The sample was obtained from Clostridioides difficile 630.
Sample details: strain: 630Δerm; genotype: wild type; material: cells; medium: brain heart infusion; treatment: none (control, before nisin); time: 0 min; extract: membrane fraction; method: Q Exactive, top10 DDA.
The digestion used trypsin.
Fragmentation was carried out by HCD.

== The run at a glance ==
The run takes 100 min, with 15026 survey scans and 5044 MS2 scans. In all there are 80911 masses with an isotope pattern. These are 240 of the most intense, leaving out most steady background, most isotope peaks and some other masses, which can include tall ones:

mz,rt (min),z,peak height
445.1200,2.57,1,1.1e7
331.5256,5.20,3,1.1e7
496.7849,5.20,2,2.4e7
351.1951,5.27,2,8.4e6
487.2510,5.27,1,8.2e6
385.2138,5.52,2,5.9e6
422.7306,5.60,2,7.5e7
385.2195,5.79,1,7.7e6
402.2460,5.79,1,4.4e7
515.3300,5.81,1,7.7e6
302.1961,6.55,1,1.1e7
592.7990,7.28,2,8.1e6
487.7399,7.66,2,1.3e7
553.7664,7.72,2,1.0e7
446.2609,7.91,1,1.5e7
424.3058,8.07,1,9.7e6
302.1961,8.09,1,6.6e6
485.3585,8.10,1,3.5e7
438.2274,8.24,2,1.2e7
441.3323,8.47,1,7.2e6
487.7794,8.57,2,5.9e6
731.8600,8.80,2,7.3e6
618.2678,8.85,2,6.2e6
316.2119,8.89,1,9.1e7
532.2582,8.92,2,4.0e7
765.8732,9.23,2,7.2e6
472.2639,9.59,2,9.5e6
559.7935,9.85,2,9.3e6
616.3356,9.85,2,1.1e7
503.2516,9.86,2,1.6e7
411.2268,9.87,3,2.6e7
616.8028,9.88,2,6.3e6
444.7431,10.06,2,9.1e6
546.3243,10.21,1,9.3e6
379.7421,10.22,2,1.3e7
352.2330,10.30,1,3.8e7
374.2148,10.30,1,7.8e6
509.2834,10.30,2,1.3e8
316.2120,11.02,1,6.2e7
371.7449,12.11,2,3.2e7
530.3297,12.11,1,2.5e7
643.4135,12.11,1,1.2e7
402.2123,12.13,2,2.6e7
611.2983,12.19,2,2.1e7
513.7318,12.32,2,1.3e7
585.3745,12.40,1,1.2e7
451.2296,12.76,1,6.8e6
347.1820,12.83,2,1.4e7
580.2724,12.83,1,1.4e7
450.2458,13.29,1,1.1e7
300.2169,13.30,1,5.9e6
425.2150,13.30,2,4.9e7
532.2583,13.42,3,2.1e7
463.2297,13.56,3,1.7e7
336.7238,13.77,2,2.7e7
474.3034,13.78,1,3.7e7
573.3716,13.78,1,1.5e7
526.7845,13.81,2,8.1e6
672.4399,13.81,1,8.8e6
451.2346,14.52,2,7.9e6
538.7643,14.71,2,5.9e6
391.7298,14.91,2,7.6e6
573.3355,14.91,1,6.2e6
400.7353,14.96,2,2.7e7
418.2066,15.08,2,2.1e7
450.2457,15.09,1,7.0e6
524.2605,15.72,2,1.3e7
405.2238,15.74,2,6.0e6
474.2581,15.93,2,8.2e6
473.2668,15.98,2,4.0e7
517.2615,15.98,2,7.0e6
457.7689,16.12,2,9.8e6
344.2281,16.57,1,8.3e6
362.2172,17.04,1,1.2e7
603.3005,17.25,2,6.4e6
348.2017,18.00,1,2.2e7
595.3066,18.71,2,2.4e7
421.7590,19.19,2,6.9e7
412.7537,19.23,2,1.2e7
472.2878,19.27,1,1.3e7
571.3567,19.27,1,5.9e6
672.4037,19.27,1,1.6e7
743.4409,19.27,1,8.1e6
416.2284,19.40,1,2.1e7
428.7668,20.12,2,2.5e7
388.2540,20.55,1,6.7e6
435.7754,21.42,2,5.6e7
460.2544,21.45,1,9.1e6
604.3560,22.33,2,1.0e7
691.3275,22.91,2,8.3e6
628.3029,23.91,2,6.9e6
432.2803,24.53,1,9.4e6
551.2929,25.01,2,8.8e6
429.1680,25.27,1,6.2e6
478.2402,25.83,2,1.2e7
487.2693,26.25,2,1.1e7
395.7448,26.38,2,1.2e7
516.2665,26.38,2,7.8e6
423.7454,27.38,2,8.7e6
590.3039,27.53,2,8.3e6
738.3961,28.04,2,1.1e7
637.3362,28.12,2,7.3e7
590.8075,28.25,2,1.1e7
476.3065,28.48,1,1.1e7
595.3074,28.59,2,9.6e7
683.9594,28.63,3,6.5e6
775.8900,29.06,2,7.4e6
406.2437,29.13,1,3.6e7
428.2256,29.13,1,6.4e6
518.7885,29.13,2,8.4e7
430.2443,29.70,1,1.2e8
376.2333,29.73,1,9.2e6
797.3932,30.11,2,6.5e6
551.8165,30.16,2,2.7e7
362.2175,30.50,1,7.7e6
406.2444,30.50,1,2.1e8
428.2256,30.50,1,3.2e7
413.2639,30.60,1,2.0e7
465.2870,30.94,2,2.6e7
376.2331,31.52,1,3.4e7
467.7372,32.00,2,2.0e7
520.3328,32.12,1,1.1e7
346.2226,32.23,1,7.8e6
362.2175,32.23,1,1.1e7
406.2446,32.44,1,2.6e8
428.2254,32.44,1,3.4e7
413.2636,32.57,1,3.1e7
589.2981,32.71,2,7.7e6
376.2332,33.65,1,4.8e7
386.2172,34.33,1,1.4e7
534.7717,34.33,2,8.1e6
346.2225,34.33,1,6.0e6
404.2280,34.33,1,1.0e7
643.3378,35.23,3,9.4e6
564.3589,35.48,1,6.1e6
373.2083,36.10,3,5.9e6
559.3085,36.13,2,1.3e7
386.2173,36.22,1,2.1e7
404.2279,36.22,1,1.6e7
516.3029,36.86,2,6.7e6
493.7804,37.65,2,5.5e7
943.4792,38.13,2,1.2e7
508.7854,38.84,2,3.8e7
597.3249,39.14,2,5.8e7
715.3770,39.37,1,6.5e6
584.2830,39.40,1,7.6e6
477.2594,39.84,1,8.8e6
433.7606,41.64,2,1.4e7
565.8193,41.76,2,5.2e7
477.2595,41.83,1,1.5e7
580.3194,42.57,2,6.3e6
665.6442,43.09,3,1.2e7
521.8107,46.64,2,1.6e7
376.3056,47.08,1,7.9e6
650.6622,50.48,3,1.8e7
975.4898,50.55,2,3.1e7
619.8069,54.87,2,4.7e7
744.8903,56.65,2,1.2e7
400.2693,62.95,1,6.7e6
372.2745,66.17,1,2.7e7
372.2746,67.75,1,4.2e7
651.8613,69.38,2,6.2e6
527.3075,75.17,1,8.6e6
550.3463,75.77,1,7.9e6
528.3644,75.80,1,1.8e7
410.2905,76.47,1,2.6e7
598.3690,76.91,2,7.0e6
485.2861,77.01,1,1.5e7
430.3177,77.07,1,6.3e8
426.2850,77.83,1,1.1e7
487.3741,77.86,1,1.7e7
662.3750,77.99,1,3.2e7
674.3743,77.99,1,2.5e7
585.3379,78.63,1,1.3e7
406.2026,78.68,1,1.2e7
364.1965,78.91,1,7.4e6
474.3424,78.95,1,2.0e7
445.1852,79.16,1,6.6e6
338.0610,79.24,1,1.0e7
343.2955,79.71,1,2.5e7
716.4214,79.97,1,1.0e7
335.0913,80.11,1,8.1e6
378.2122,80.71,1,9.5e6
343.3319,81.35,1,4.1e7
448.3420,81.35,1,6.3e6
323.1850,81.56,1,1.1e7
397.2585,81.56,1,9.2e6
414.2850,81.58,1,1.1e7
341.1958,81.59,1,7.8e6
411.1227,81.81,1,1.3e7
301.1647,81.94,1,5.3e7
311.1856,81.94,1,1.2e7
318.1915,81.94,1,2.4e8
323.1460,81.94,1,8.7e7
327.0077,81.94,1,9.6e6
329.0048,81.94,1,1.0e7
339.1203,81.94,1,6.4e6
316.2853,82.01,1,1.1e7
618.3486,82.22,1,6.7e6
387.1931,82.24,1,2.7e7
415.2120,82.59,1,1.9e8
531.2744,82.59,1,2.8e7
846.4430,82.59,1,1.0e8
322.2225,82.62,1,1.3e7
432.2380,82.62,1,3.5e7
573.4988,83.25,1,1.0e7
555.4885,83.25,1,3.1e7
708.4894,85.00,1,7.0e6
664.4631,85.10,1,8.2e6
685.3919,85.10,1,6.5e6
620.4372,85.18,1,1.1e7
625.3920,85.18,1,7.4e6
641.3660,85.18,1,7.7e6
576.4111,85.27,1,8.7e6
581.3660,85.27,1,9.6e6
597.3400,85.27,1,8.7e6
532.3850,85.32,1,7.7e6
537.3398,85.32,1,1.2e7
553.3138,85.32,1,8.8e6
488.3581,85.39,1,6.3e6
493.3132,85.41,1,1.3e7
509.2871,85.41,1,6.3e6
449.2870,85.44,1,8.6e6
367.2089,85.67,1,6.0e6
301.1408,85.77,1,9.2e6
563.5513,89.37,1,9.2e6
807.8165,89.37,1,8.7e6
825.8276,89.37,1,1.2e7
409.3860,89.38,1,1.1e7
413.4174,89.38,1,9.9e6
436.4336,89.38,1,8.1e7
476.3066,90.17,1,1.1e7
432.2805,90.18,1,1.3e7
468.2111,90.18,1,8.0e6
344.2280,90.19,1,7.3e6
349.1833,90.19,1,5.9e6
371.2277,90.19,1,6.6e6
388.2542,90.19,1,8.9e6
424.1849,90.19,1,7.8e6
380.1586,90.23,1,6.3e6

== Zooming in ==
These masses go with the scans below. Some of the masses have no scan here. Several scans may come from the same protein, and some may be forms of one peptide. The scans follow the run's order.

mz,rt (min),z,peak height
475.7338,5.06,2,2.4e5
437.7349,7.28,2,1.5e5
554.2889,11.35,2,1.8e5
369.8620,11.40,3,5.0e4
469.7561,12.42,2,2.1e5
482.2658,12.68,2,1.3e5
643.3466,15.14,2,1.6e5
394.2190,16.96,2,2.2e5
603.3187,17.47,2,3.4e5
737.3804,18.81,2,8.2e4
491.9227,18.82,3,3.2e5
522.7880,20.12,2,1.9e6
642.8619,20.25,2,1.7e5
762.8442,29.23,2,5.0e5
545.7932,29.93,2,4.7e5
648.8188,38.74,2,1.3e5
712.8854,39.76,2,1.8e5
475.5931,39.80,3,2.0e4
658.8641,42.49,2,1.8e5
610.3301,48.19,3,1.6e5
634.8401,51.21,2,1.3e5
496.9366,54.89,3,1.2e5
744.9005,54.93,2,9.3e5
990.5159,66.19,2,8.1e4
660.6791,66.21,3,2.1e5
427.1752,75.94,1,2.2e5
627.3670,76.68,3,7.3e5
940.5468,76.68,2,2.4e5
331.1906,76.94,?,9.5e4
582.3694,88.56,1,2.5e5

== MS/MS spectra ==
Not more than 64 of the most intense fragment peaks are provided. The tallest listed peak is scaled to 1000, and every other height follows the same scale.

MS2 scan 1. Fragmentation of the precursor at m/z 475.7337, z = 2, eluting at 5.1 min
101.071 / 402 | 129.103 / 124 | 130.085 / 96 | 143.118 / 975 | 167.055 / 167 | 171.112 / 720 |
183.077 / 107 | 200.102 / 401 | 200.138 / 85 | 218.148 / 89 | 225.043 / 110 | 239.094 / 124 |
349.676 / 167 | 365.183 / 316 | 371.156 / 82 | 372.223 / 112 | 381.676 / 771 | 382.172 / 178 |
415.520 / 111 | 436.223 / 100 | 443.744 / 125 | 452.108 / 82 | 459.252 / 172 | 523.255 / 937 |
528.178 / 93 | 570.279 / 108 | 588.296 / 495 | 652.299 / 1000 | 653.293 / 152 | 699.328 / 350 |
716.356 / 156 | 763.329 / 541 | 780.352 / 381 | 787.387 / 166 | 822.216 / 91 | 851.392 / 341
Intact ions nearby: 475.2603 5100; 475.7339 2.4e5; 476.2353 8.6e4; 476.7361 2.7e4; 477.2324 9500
Annotation:
m/z 218.148: y2
m/z 365.183: y3
m/z 436.223: y4
m/z 523.255: y5
m/z 652.299: y6
m/z 780.352: y7
m/z 851.392: y8
m/z 171.112: b2
m/z 129.103: y1-H2O
m/z 130.085: y1-NH3
m/z 200.138: y2-H2O
m/z 372.223: y4-CH4SO
m/z 459.252: y5-CH4SO
m/z 588.296: y6-CH4SO
m/z 716.356: y7-CH4SO
m/z 763.329: y7-NH3
m/z 381.676: y7-H2O++
m/z 382.172: y7-NH3++
m/z 787.387: y8-CH4SO
m/z 143.118: a2
m/z 200.102: AQ internal
m/z 101.071: immonium Q
Ranked matches:
  VAQESAM(+15.99)AK - 99%
Source protein: Acyl-CoA dehydrogenase, short-chain specific (acdB, Q188I5)

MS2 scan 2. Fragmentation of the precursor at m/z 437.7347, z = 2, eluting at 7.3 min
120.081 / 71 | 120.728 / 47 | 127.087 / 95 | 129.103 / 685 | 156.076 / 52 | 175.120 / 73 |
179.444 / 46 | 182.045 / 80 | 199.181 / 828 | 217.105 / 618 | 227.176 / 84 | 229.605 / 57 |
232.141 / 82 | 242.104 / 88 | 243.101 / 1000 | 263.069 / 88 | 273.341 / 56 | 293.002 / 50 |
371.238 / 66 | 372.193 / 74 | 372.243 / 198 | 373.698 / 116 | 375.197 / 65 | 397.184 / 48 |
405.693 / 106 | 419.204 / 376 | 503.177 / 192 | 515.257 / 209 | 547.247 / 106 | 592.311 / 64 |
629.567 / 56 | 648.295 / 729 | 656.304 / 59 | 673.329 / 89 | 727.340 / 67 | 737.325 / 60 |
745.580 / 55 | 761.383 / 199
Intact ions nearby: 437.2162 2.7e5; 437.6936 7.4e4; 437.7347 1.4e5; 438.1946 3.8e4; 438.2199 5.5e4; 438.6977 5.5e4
Annotation:
m/z 175.120: y1
m/z 648.295: y6
m/z 761.383: y7
m/z 227.176: b2
m/z 229.605: y4-H2O++
m/z 372.193: y7-H2O++
m/z 199.181: a2
Ranked matches:
  IIATEGDR - 35%
  another sequence or form - 65%
Source protein: Signal peptidase I (sip3, A0AAX3H2B7), if the peptide is right

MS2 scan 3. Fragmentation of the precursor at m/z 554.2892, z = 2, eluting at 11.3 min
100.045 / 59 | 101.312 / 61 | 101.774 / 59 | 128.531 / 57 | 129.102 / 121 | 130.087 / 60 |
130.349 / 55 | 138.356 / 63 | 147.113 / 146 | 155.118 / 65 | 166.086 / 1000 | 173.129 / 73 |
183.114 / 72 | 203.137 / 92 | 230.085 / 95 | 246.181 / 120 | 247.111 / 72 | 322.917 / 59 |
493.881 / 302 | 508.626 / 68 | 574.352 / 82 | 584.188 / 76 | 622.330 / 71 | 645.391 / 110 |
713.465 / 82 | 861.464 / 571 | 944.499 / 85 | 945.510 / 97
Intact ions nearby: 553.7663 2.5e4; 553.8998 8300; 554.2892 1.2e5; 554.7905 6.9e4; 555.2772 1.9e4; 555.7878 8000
Annotation:
m/z 147.113: y1
m/z 246.181: y2
m/z 574.352: y5
m/z 645.391: y6
m/z 861.464: y8
m/z 247.111: b2
m/z 129.102: y1-H2O
m/z 130.087: y1-NH3
m/z 944.499: y9-CH4SO
m/z 945.510: y9-CH4SO isotope
Ranked matches:
  VM(+15.99)SEANTLVK - 99%
Source protein: Lipoprotein (CD630_05450, Q188Y7)

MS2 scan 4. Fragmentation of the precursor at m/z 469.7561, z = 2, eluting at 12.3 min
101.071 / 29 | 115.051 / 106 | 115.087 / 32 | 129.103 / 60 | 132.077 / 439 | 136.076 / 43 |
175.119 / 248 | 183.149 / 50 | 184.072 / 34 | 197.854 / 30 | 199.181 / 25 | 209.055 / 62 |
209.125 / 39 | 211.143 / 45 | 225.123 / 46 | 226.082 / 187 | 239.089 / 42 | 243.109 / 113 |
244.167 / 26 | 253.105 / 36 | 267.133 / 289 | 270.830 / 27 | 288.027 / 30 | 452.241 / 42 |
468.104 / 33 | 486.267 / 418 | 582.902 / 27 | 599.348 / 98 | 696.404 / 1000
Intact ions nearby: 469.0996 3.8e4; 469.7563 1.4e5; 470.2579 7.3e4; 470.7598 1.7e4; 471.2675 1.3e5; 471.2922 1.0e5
Annotation:
m/z 175.119: y1
m/z 486.267: y4
m/z 599.348: y5
m/z 696.404: y6
m/z 243.109: b2
m/z 226.082: b2-NH3
m/z 183.149: PL-CO internal
m/z 211.143: PL internal
m/z 101.071: immonium Q
Ranked matches:
  NQPLPVDR - 99%
Source protein: Membrane protein (CD630_30420, Q184N1)

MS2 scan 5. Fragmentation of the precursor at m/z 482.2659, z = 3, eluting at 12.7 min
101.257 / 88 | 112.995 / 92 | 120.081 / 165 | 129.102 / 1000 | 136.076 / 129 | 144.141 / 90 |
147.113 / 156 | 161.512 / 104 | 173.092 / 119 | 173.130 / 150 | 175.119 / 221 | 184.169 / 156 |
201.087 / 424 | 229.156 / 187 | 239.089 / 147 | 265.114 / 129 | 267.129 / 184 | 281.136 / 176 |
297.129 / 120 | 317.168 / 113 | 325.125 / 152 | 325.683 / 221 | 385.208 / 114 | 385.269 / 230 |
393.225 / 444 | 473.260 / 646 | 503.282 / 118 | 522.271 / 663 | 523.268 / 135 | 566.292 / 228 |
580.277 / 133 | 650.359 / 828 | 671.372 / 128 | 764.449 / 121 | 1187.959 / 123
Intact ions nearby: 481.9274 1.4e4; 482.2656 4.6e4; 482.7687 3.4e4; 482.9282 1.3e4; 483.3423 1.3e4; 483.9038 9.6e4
Annotation: none made
Ranked matches: unassigned

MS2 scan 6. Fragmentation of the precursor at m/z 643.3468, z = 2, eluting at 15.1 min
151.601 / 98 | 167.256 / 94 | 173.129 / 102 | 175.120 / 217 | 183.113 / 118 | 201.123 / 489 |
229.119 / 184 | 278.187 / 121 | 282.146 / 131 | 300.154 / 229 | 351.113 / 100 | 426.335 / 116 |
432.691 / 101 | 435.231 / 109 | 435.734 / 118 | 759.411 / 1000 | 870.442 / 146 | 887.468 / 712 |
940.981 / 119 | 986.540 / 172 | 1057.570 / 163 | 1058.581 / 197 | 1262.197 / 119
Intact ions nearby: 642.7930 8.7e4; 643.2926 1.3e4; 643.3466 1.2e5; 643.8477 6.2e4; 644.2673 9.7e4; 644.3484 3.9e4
Annotation:
m/z 175.120: y1
m/z 759.411: y7
m/z 887.468: y8
m/z 986.540: y9
m/z 1057.570: y10
m/z 229.119: b2
m/z 300.154: b3
m/z 870.442: y8-NH3
m/z 435.231: y8-H2O++
m/z 435.734: y8-NH3++
m/z 282.146: b3-H2O
m/z 201.123: a2
m/z 1058.581: y10 isotope
Ranked matches:
  EVAVQGSQLAQR - 90%
Source protein: Signaling protein (CD630_29650, Q184F2)

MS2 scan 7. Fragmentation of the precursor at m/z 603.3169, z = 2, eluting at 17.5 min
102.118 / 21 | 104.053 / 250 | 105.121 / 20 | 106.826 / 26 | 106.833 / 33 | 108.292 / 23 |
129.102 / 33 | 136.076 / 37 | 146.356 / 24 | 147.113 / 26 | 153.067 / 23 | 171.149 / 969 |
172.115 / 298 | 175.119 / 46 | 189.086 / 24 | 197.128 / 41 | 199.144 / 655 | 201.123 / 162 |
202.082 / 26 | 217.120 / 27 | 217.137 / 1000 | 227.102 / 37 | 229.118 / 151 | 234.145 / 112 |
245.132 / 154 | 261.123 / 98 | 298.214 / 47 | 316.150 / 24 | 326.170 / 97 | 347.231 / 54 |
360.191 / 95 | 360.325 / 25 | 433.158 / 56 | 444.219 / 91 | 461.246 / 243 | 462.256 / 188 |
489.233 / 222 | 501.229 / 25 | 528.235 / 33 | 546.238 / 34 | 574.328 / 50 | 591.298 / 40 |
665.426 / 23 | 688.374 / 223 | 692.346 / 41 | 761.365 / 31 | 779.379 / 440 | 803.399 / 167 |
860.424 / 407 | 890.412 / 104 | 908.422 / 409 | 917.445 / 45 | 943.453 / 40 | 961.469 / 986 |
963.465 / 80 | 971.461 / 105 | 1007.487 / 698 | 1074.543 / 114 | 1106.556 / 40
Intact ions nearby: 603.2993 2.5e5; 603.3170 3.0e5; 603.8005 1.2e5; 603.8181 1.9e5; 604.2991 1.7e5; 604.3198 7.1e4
Annotation:
m/z 147.113: y1
m/z 234.145: y2
m/z 347.231: y3
m/z 462.256: y4
m/z 591.298: y5
m/z 692.346: y6
m/z 779.379: y7
m/z 908.422: y8
m/z 1007.487: y9
m/z 1106.556: y10
m/z 199.144: b2
m/z 298.214: b3
m/z 129.102: y1-H2O
m/z 217.120: y2-NH3
m/z 761.365: y7-H2O
m/z 890.412: y8-H2O
m/z 171.149: a2
m/z 189.086: ST internal
m/z 201.123: LS internal
m/z 229.118: VE internal
m/z 316.150: VES internal
m/z 433.158: STED internal
Ranked matches:
  VVVESTEDLSK - 99%
Source protein: Exported protein (CD630_01110, Q18CJ9)
Further peaks fit a co-eluting peptide: MLTGDNINTAR/2 at m/z 603.30, with y1 175.119, b2 245.132, y4 461.246, y5 574.328, y6 688.374, y7 803.399, y8 860.424, y9 961.469

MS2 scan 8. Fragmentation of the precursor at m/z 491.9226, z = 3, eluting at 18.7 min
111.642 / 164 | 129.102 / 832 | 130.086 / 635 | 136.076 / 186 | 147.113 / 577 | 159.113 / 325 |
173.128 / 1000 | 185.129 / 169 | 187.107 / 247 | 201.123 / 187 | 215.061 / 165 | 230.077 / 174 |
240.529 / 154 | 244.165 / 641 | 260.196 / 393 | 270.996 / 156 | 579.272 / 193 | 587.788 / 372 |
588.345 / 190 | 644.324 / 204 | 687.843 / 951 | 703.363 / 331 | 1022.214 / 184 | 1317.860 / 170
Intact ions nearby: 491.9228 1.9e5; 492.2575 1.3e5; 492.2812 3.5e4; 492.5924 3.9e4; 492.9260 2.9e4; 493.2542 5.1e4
Annotation:
m/z 147.113: y1
m/z 260.196: y2
m/z 703.363: y6
m/z 587.788: y10++
m/z 644.324: y11++
m/z 687.843: y12++
m/z 187.107: b2
m/z 129.102: y1-H2O
m/z 130.086: y1-NH3
m/z 579.272: y10-NH3++
m/z 159.113: a2
m/z 173.128: SL-CO internal
m/z 201.123: SL internal
m/z 230.077: ND internal
Ranked matches:
  VSLNDNKDNDVLK - 99%
Source protein: Exported protein (CD630_01110, Q18CJ9)

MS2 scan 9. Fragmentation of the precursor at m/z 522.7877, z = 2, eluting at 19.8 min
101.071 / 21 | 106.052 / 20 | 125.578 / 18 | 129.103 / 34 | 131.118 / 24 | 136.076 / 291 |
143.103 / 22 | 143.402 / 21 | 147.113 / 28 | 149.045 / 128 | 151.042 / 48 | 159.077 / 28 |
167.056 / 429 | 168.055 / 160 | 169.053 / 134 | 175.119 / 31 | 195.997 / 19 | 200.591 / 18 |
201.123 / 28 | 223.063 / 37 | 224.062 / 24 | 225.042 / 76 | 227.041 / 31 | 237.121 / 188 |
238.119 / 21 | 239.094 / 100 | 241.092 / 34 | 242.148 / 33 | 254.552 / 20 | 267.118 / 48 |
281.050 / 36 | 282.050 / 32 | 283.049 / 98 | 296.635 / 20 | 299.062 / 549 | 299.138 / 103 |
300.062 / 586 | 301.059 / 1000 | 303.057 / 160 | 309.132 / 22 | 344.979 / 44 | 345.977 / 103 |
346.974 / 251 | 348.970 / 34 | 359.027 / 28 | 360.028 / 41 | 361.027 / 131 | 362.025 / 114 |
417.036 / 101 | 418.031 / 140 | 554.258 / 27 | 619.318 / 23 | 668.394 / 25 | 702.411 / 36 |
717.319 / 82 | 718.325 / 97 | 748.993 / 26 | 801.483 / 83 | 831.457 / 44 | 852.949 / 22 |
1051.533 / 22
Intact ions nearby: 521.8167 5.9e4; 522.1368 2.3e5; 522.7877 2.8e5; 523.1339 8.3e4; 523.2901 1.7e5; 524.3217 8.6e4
Annotation: none made
Ranked matches: none found

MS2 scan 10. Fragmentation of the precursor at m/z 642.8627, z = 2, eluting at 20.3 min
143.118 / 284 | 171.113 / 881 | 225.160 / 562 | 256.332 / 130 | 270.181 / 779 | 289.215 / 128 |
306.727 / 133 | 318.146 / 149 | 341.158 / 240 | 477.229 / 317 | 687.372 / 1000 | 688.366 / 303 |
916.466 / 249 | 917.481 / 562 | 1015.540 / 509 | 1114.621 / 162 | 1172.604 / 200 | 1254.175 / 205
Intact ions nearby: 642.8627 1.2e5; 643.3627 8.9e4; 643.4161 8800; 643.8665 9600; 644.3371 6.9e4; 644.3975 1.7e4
Annotation:
m/z 477.229: y4
m/z 687.372: y6
m/z 916.466: y8
m/z 1015.540: y9
m/z 1114.621: y10
m/z 171.113: b2
m/z 270.181: b3
m/z 143.118: a2
Ranked matches:
  VAVVTQPLSENK - 90%
Source protein: Lipoprotein (CD630_27010, Q183D5)

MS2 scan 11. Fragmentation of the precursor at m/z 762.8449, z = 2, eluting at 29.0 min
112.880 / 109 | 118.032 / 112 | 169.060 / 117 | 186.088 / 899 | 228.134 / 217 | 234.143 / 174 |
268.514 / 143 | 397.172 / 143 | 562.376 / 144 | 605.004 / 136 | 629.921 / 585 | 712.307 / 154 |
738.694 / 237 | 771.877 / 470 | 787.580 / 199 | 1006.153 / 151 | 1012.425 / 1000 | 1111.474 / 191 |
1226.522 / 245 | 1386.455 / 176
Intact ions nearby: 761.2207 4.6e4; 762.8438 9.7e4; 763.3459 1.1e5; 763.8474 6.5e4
Annotation:
m/z 234.143: y2
m/z 712.307: y6
m/z 1012.425: y9
m/z 1111.474: y10
m/z 1226.522: y11
m/z 186.088: b2
m/z 169.060: b2-NH3
m/z 397.172: b4-NH3
m/z 228.134: NL internal
Ranked matches:
  ANLDVGNETDDFSK - 90%
Source protein: Exported protein (CD630_01110, Q18CJ9)

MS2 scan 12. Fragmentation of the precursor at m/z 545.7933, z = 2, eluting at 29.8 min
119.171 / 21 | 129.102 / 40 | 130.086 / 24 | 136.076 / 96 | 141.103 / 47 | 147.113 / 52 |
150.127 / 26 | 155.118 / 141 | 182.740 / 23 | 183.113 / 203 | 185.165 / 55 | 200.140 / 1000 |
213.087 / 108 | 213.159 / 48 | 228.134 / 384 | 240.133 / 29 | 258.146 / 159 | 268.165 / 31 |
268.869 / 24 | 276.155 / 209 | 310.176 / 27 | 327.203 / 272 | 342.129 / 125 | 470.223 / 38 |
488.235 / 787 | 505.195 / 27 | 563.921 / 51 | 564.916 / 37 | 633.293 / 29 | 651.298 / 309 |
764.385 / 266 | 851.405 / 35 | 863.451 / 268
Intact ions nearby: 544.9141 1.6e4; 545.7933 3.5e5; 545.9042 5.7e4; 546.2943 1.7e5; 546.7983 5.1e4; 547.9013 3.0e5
Annotation:
m/z 147.113: y1
m/z 276.155: y2
m/z 488.235: y4
m/z 651.298: y5
m/z 764.385: y6
m/z 863.451: y7
m/z 228.134: b2
m/z 327.203: b3
m/z 129.102: y1-H2O
m/z 130.086: y1-NH3
m/z 258.146: y2-H2O
m/z 470.223: y4-H2O
m/z 633.293: y5-H2O
m/z 310.176: b3-NH3
m/z 200.140: a2
m/z 185.165: LV-CO internal
m/z 213.087: PD internal
m/z 213.159: LV internal
m/z 342.129: PDE internal
m/z 505.195: YPDE internal
m/z 136.076: immonium Y
Ranked matches:
  NLVIYPDEK - 99%
Source protein: Exported protein (CD630_01110, Q18CJ9)

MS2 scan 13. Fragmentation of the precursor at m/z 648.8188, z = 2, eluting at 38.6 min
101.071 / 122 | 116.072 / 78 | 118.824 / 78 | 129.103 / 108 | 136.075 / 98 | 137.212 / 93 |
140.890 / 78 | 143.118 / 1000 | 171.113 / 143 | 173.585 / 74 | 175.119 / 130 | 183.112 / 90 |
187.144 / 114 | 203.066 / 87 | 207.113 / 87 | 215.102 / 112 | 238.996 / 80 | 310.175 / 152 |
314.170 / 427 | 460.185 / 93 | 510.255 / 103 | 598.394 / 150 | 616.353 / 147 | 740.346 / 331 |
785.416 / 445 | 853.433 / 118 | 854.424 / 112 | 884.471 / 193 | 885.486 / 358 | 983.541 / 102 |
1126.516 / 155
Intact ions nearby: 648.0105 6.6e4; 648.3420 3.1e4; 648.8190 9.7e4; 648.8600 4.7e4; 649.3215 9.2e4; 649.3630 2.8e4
Annotation:
m/z 310.175: y2
m/z 510.255: y4
m/z 740.346: y6
m/z 853.433: y7
m/z 1126.516: y10
m/z 171.113: b2
m/z 129.103: y1-H2O
m/z 143.118: a2
m/z 136.075: immonium Y
Ranked matches:
  GISDALTEAEYK - 90%
Source protein: Lipoprotein (CD630_05450, Q188Y7)

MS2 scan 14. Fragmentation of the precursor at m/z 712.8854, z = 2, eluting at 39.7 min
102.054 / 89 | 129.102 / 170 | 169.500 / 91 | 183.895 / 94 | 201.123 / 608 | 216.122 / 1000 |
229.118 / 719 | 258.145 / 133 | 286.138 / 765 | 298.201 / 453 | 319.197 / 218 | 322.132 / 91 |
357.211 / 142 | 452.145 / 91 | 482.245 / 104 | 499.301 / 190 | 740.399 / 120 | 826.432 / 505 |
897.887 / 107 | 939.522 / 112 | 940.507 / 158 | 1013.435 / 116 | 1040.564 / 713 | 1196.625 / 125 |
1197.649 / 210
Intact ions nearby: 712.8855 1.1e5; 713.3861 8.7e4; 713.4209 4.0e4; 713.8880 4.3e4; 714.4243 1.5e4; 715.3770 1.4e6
Annotation:
m/z 319.197: y3
m/z 826.432: y8
m/z 939.522: y9
m/z 1040.564: y10
m/z 229.118: b2
m/z 286.138: b3
m/z 129.102: y1-H2O
m/z 201.123: a2
m/z 258.145: a3
m/z 102.054: immonium E
Ranked matches:
  VEGVTLSSSFVTAK - 90%
Source protein: Exported protein (CD630_01110, Q18CJ9)

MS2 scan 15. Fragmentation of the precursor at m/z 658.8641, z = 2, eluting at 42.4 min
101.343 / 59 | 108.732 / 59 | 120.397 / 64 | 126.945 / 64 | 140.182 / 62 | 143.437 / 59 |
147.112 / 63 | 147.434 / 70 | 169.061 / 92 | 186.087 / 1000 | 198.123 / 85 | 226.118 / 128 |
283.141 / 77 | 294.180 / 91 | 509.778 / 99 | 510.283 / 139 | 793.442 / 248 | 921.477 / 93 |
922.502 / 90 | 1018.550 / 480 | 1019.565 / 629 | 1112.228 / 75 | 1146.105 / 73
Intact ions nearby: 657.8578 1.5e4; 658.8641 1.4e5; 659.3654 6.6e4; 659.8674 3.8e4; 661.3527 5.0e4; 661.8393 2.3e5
Annotation:
m/z 147.112: y1
m/z 294.180: y2
m/z 793.442: y7
m/z 1018.550: y9
m/z 509.778: y9++
m/z 186.087: b2
m/z 169.061: b2-NH3
m/z 198.123: PQ-CO internal
m/z 226.118: PQ internal
m/z 283.141: PQG internal
Ranked matches:
  ANIPQGVTLEFK - 45%
  ANIPQGVTIEFK - 45%
The I/L forms fit the peaks equally well.
Source protein: Exported protein (CD630_01110, Q18CJ9)

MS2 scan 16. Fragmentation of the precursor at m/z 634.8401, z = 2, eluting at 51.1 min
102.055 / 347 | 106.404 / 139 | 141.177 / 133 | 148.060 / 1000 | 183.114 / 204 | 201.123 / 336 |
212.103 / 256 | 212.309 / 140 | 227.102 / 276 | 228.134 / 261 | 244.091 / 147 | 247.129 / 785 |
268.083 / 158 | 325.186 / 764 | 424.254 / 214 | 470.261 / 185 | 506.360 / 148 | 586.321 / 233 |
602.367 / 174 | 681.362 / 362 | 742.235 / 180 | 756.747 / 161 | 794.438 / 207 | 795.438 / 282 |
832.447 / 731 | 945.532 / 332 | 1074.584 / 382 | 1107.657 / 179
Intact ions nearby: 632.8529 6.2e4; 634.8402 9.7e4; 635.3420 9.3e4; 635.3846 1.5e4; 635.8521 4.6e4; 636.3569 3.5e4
Annotation:
m/z 148.060: y1
m/z 247.129: y2
m/z 228.134: b2
m/z 470.261: b4
m/z 681.362: b6
m/z 794.438: b7
m/z 325.186: PNI internal
m/z 424.254: PNIV internal
m/z 102.055: immonium E
Ranked matches:
  INIEPNIVEVE - 99%
Source protein: Exported protein (CD630_01110, Q18CJ9)

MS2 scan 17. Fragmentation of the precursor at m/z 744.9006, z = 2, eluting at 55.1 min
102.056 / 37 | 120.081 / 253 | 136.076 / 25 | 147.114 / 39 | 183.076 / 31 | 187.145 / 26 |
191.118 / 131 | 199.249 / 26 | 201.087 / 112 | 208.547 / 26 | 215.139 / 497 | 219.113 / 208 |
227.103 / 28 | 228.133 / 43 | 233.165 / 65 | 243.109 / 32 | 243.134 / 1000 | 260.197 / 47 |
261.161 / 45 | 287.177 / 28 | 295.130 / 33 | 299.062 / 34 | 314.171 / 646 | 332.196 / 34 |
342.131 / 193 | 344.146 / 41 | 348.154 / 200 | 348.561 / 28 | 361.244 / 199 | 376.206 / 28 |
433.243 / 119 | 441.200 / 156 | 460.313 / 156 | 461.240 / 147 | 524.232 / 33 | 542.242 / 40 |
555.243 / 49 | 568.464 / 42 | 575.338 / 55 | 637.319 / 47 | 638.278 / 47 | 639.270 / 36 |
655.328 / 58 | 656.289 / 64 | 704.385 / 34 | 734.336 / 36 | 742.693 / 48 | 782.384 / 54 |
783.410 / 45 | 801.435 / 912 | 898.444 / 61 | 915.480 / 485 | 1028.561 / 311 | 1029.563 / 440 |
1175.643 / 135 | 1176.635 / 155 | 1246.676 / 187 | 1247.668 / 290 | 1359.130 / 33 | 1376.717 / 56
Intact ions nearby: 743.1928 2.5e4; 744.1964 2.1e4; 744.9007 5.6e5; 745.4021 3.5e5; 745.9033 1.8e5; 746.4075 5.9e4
Annotation:
m/z 147.114: y1
m/z 260.197: y2
m/z 361.244: y3
m/z 460.313: y4
m/z 575.338: y5
m/z 704.385: y6
m/z 801.435: y7
m/z 915.480: y8
m/z 1028.561: y9
m/z 1246.676: y11
m/z 243.134: b2
m/z 314.171: b3
m/z 461.240: b4
m/z 898.444: y8-NH3
m/z 215.139: a2
m/z 433.243: a4
m/z 183.076: EA-H2O internal
m/z 191.118: AF-CO internal
m/z 201.087: EA internal
m/z 219.113: AF internal
m/z 227.103: PE internal
m/z 228.133: LN internal
m/z 233.165: FL-CO internal
m/z 261.161: FL internal
m/z 332.196: AFL internal
m/z 342.131: PED internal
m/z 344.146: EDV internal
m/z 348.154: EAF internal
m/z 441.200: PEDV internal
m/z 542.242: PEDVT internal
m/z 655.328: PEDVTL internal
m/z 102.056: immonium E
m/z 120.081: immonium F
Ranked matches:
  IEAFLNPEDVTLK - 99%
Source protein: Rod shape-determining protein MrdB (mrdB, Q18B10)

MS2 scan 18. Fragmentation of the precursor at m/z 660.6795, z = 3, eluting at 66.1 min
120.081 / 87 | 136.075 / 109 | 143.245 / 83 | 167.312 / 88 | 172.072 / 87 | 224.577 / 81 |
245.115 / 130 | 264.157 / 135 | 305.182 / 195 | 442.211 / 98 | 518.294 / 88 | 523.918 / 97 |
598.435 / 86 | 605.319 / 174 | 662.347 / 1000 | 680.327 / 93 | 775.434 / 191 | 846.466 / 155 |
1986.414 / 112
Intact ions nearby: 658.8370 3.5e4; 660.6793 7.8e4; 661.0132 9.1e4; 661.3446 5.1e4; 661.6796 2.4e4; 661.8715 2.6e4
Annotation:
m/z 305.182: y3
m/z 518.294: y6
m/z 605.319: y7
m/z 662.347: y8
m/z 775.434: y9
m/z 846.466: y10
m/z 172.072: b2
m/z 136.075: immonium Y
Ranked matches:
  GNYQVMQSLIAIGSGGVTGK - 90%
Source protein: Rod shape-determining protein MrdB (mrdB, Q18B10)

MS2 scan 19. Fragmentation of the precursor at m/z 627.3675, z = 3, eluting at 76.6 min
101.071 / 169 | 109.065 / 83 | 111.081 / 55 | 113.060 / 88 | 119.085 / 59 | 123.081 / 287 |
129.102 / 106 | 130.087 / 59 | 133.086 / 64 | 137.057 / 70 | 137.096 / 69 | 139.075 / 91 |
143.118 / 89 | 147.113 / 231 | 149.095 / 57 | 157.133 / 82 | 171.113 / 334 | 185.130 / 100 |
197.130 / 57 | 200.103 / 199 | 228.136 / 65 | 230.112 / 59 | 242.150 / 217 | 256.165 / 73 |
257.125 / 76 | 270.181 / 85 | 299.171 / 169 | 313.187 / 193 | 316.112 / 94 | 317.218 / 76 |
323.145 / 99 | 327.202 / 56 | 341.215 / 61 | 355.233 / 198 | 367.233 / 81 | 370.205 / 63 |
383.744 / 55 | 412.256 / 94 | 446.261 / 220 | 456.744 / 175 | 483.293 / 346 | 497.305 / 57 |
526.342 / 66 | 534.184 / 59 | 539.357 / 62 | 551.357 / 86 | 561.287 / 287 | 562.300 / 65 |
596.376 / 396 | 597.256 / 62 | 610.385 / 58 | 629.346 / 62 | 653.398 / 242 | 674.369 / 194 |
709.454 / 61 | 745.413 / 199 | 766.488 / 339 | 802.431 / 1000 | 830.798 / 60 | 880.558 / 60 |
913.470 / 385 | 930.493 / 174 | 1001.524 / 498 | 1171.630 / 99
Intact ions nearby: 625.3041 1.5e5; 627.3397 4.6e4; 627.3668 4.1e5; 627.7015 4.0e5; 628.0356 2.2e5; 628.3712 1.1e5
Annotation:
m/z 147.113: y1
m/z 317.218: y3
m/z 446.261: y4
m/z 561.287: y5
m/z 674.369: y6
m/z 745.413: y7
m/z 802.431: y8
m/z 930.493: y9
m/z 1001.524: y10
m/z 1171.630: y12
m/z 171.113: b2
m/z 270.181: b3
m/z 341.215: b4
m/z 412.256: b5
m/z 596.376: b7
m/z 709.454: b8
m/z 766.488: b9
m/z 129.102: y1-H2O
m/z 130.087: y1-NH3
m/z 913.470: y9-NH3
m/z 456.744: y9-H2O++
m/z 143.118: a2
m/z 157.133: AL-CO internal
m/z 185.130: AL internal
m/z 200.103: AQ internal
m/z 228.136: GVA internal
m/z 242.150: VAA internal
m/z 256.165: AAL internal
m/z 257.125: AQG internal
m/z 299.171: GVAA internal
m/z 313.187: IAQ internal
m/z 316.112: DEA internal
m/z 327.202: AALA internal
m/z 355.233: VAAL internal
m/z 101.071: immonium Q
Ranked matches:
  IGVAALALGIAQGALDEAVK - 98%
Source protein: Acyl-CoA dehydrogenase, short-chain specific (acdB, Q188I5)

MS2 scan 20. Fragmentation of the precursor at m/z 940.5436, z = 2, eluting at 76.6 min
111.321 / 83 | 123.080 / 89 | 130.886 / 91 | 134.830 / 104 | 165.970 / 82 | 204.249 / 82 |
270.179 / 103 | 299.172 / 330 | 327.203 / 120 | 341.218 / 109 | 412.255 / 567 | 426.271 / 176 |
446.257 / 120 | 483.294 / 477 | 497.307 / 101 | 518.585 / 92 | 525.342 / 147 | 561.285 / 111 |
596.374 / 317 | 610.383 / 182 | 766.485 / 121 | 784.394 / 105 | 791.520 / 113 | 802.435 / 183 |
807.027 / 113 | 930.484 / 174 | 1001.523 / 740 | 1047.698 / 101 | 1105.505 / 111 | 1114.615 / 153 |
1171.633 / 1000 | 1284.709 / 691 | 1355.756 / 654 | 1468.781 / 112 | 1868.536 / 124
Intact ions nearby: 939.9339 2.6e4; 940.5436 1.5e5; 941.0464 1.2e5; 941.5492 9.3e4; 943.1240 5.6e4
Same neutral mass as scan 19, in a different charge state and at about the same time. The peaks in common include that scan's b7, b9, y4, y5, y8, y9, y10 and y12.
Annotation:
m/z 446.257: y4
m/z 561.285: y5
m/z 802.435: y8
m/z 930.484: y9
m/z 1001.523: y10
m/z 1114.615: y11
m/z 1171.633: y12
m/z 1284.709: y13
m/z 1355.756: y14
m/z 270.179: b3
m/z 341.218: b4
m/z 412.255: b5
m/z 525.342: b6
m/z 596.374: b7
m/z 766.485: b9
m/z 299.172: GVAA internal
m/z 327.203: AALA internal
Ranked matches:
  IGVAALALGIAQGALDEAVK - 99%
Source protein: Acyl-CoA dehydrogenase, short-chain specific (acdB, Q188I5)

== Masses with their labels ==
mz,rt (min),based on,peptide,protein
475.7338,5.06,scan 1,VAQESAM(+15.99)AK,acdB
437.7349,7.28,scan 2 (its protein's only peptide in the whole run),IIATEGDR (only a guess),"sip3, if the peptide is right (rests on one peptide)"
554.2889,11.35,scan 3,VM(+15.99)SEANTLVK,Lipoprotein (Q188Y7)
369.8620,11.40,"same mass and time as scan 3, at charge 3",VM(+15.99)SEANTLVK,Lipoprotein (Q188Y7)
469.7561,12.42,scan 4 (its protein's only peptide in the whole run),NQPLPVDR,Membrane protein (Q184N1) (rests on one peptide)
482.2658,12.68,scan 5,unknown,-
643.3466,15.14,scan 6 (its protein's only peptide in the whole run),EVAVQGSQLAQR,Signaling protein (Q184F2) (rests on one peptide)
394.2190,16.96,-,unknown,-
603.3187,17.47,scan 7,VVVESTEDLSK,Exported protein (Q18CJ9)
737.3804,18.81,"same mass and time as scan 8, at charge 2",VSLNDNKDNDVLK,Exported protein (Q18CJ9)
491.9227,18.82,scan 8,VSLNDNKDNDVLK,Exported protein (Q18CJ9)
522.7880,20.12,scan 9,unknown,-
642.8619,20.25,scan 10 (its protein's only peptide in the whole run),VAVVTQPLSENK,Lipoprotein (Q183D5) (rests on one peptide)
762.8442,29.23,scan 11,ANLDVGNETDDFSK,Exported protein (Q18CJ9)
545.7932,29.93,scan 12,NLVIYPDEK,Exported protein (Q18CJ9)
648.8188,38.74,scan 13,GISDALTEAEYK,Lipoprotein (Q188Y7)
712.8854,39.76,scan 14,VEGVTLSSSFVTAK,Exported protein (Q18CJ9)
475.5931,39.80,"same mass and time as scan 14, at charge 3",VEGVTLSSSFVTAK,Exported protein (Q18CJ9)
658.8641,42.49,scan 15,ANIPQGVTLEFK (I or L uncertain),Exported protein (Q18CJ9)
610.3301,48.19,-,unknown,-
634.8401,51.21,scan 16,INIEPNIVEVE,Exported protein (Q18CJ9)
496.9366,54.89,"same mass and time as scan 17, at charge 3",IEAFLNPEDVTLK,mrdB
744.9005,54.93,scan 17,IEAFLNPEDVTLK,mrdB
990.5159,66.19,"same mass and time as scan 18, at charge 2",GNYQVMQSLIAIGSGGVTGK,mrdB
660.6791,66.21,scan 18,GNYQVMQSLIAIGSGGVTGK,mrdB
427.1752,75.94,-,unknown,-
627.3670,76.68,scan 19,IGVAALALGIAQGALDEAVK,acdB
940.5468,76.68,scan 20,IGVAALALGIAQGALDEAVK,acdB
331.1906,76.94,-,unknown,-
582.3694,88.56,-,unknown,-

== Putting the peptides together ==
- Scans 1, 19 and 20: 2 peptides of Acyl-CoA dehydrogenase, short-chain specific (acdB, Q188I5). These scans cover residues 242-261 and 310-318 of its 377 residues.
- Scans 3 and 13: 2 peptides of Lipoprotein (CD630_05450, Q188Y7). These scans cover residues 50-61 and 129-138 of its 203 residues.
- Scans 7, 8, 11, 12, 14, 15 and 16: 7 peptides of Exported protein (CD630_01110, Q18CJ9). These scans cover residues 55-63, 105-116, 173-186, 200-213, 226-238, 338-348 and 383-393 of its 393 residues.
- Scans 17 and 18: 2 peptides of Rod shape-determining protein MrdB (mrdB, Q18B10). These scans cover residues 219-251 of its 376 residues.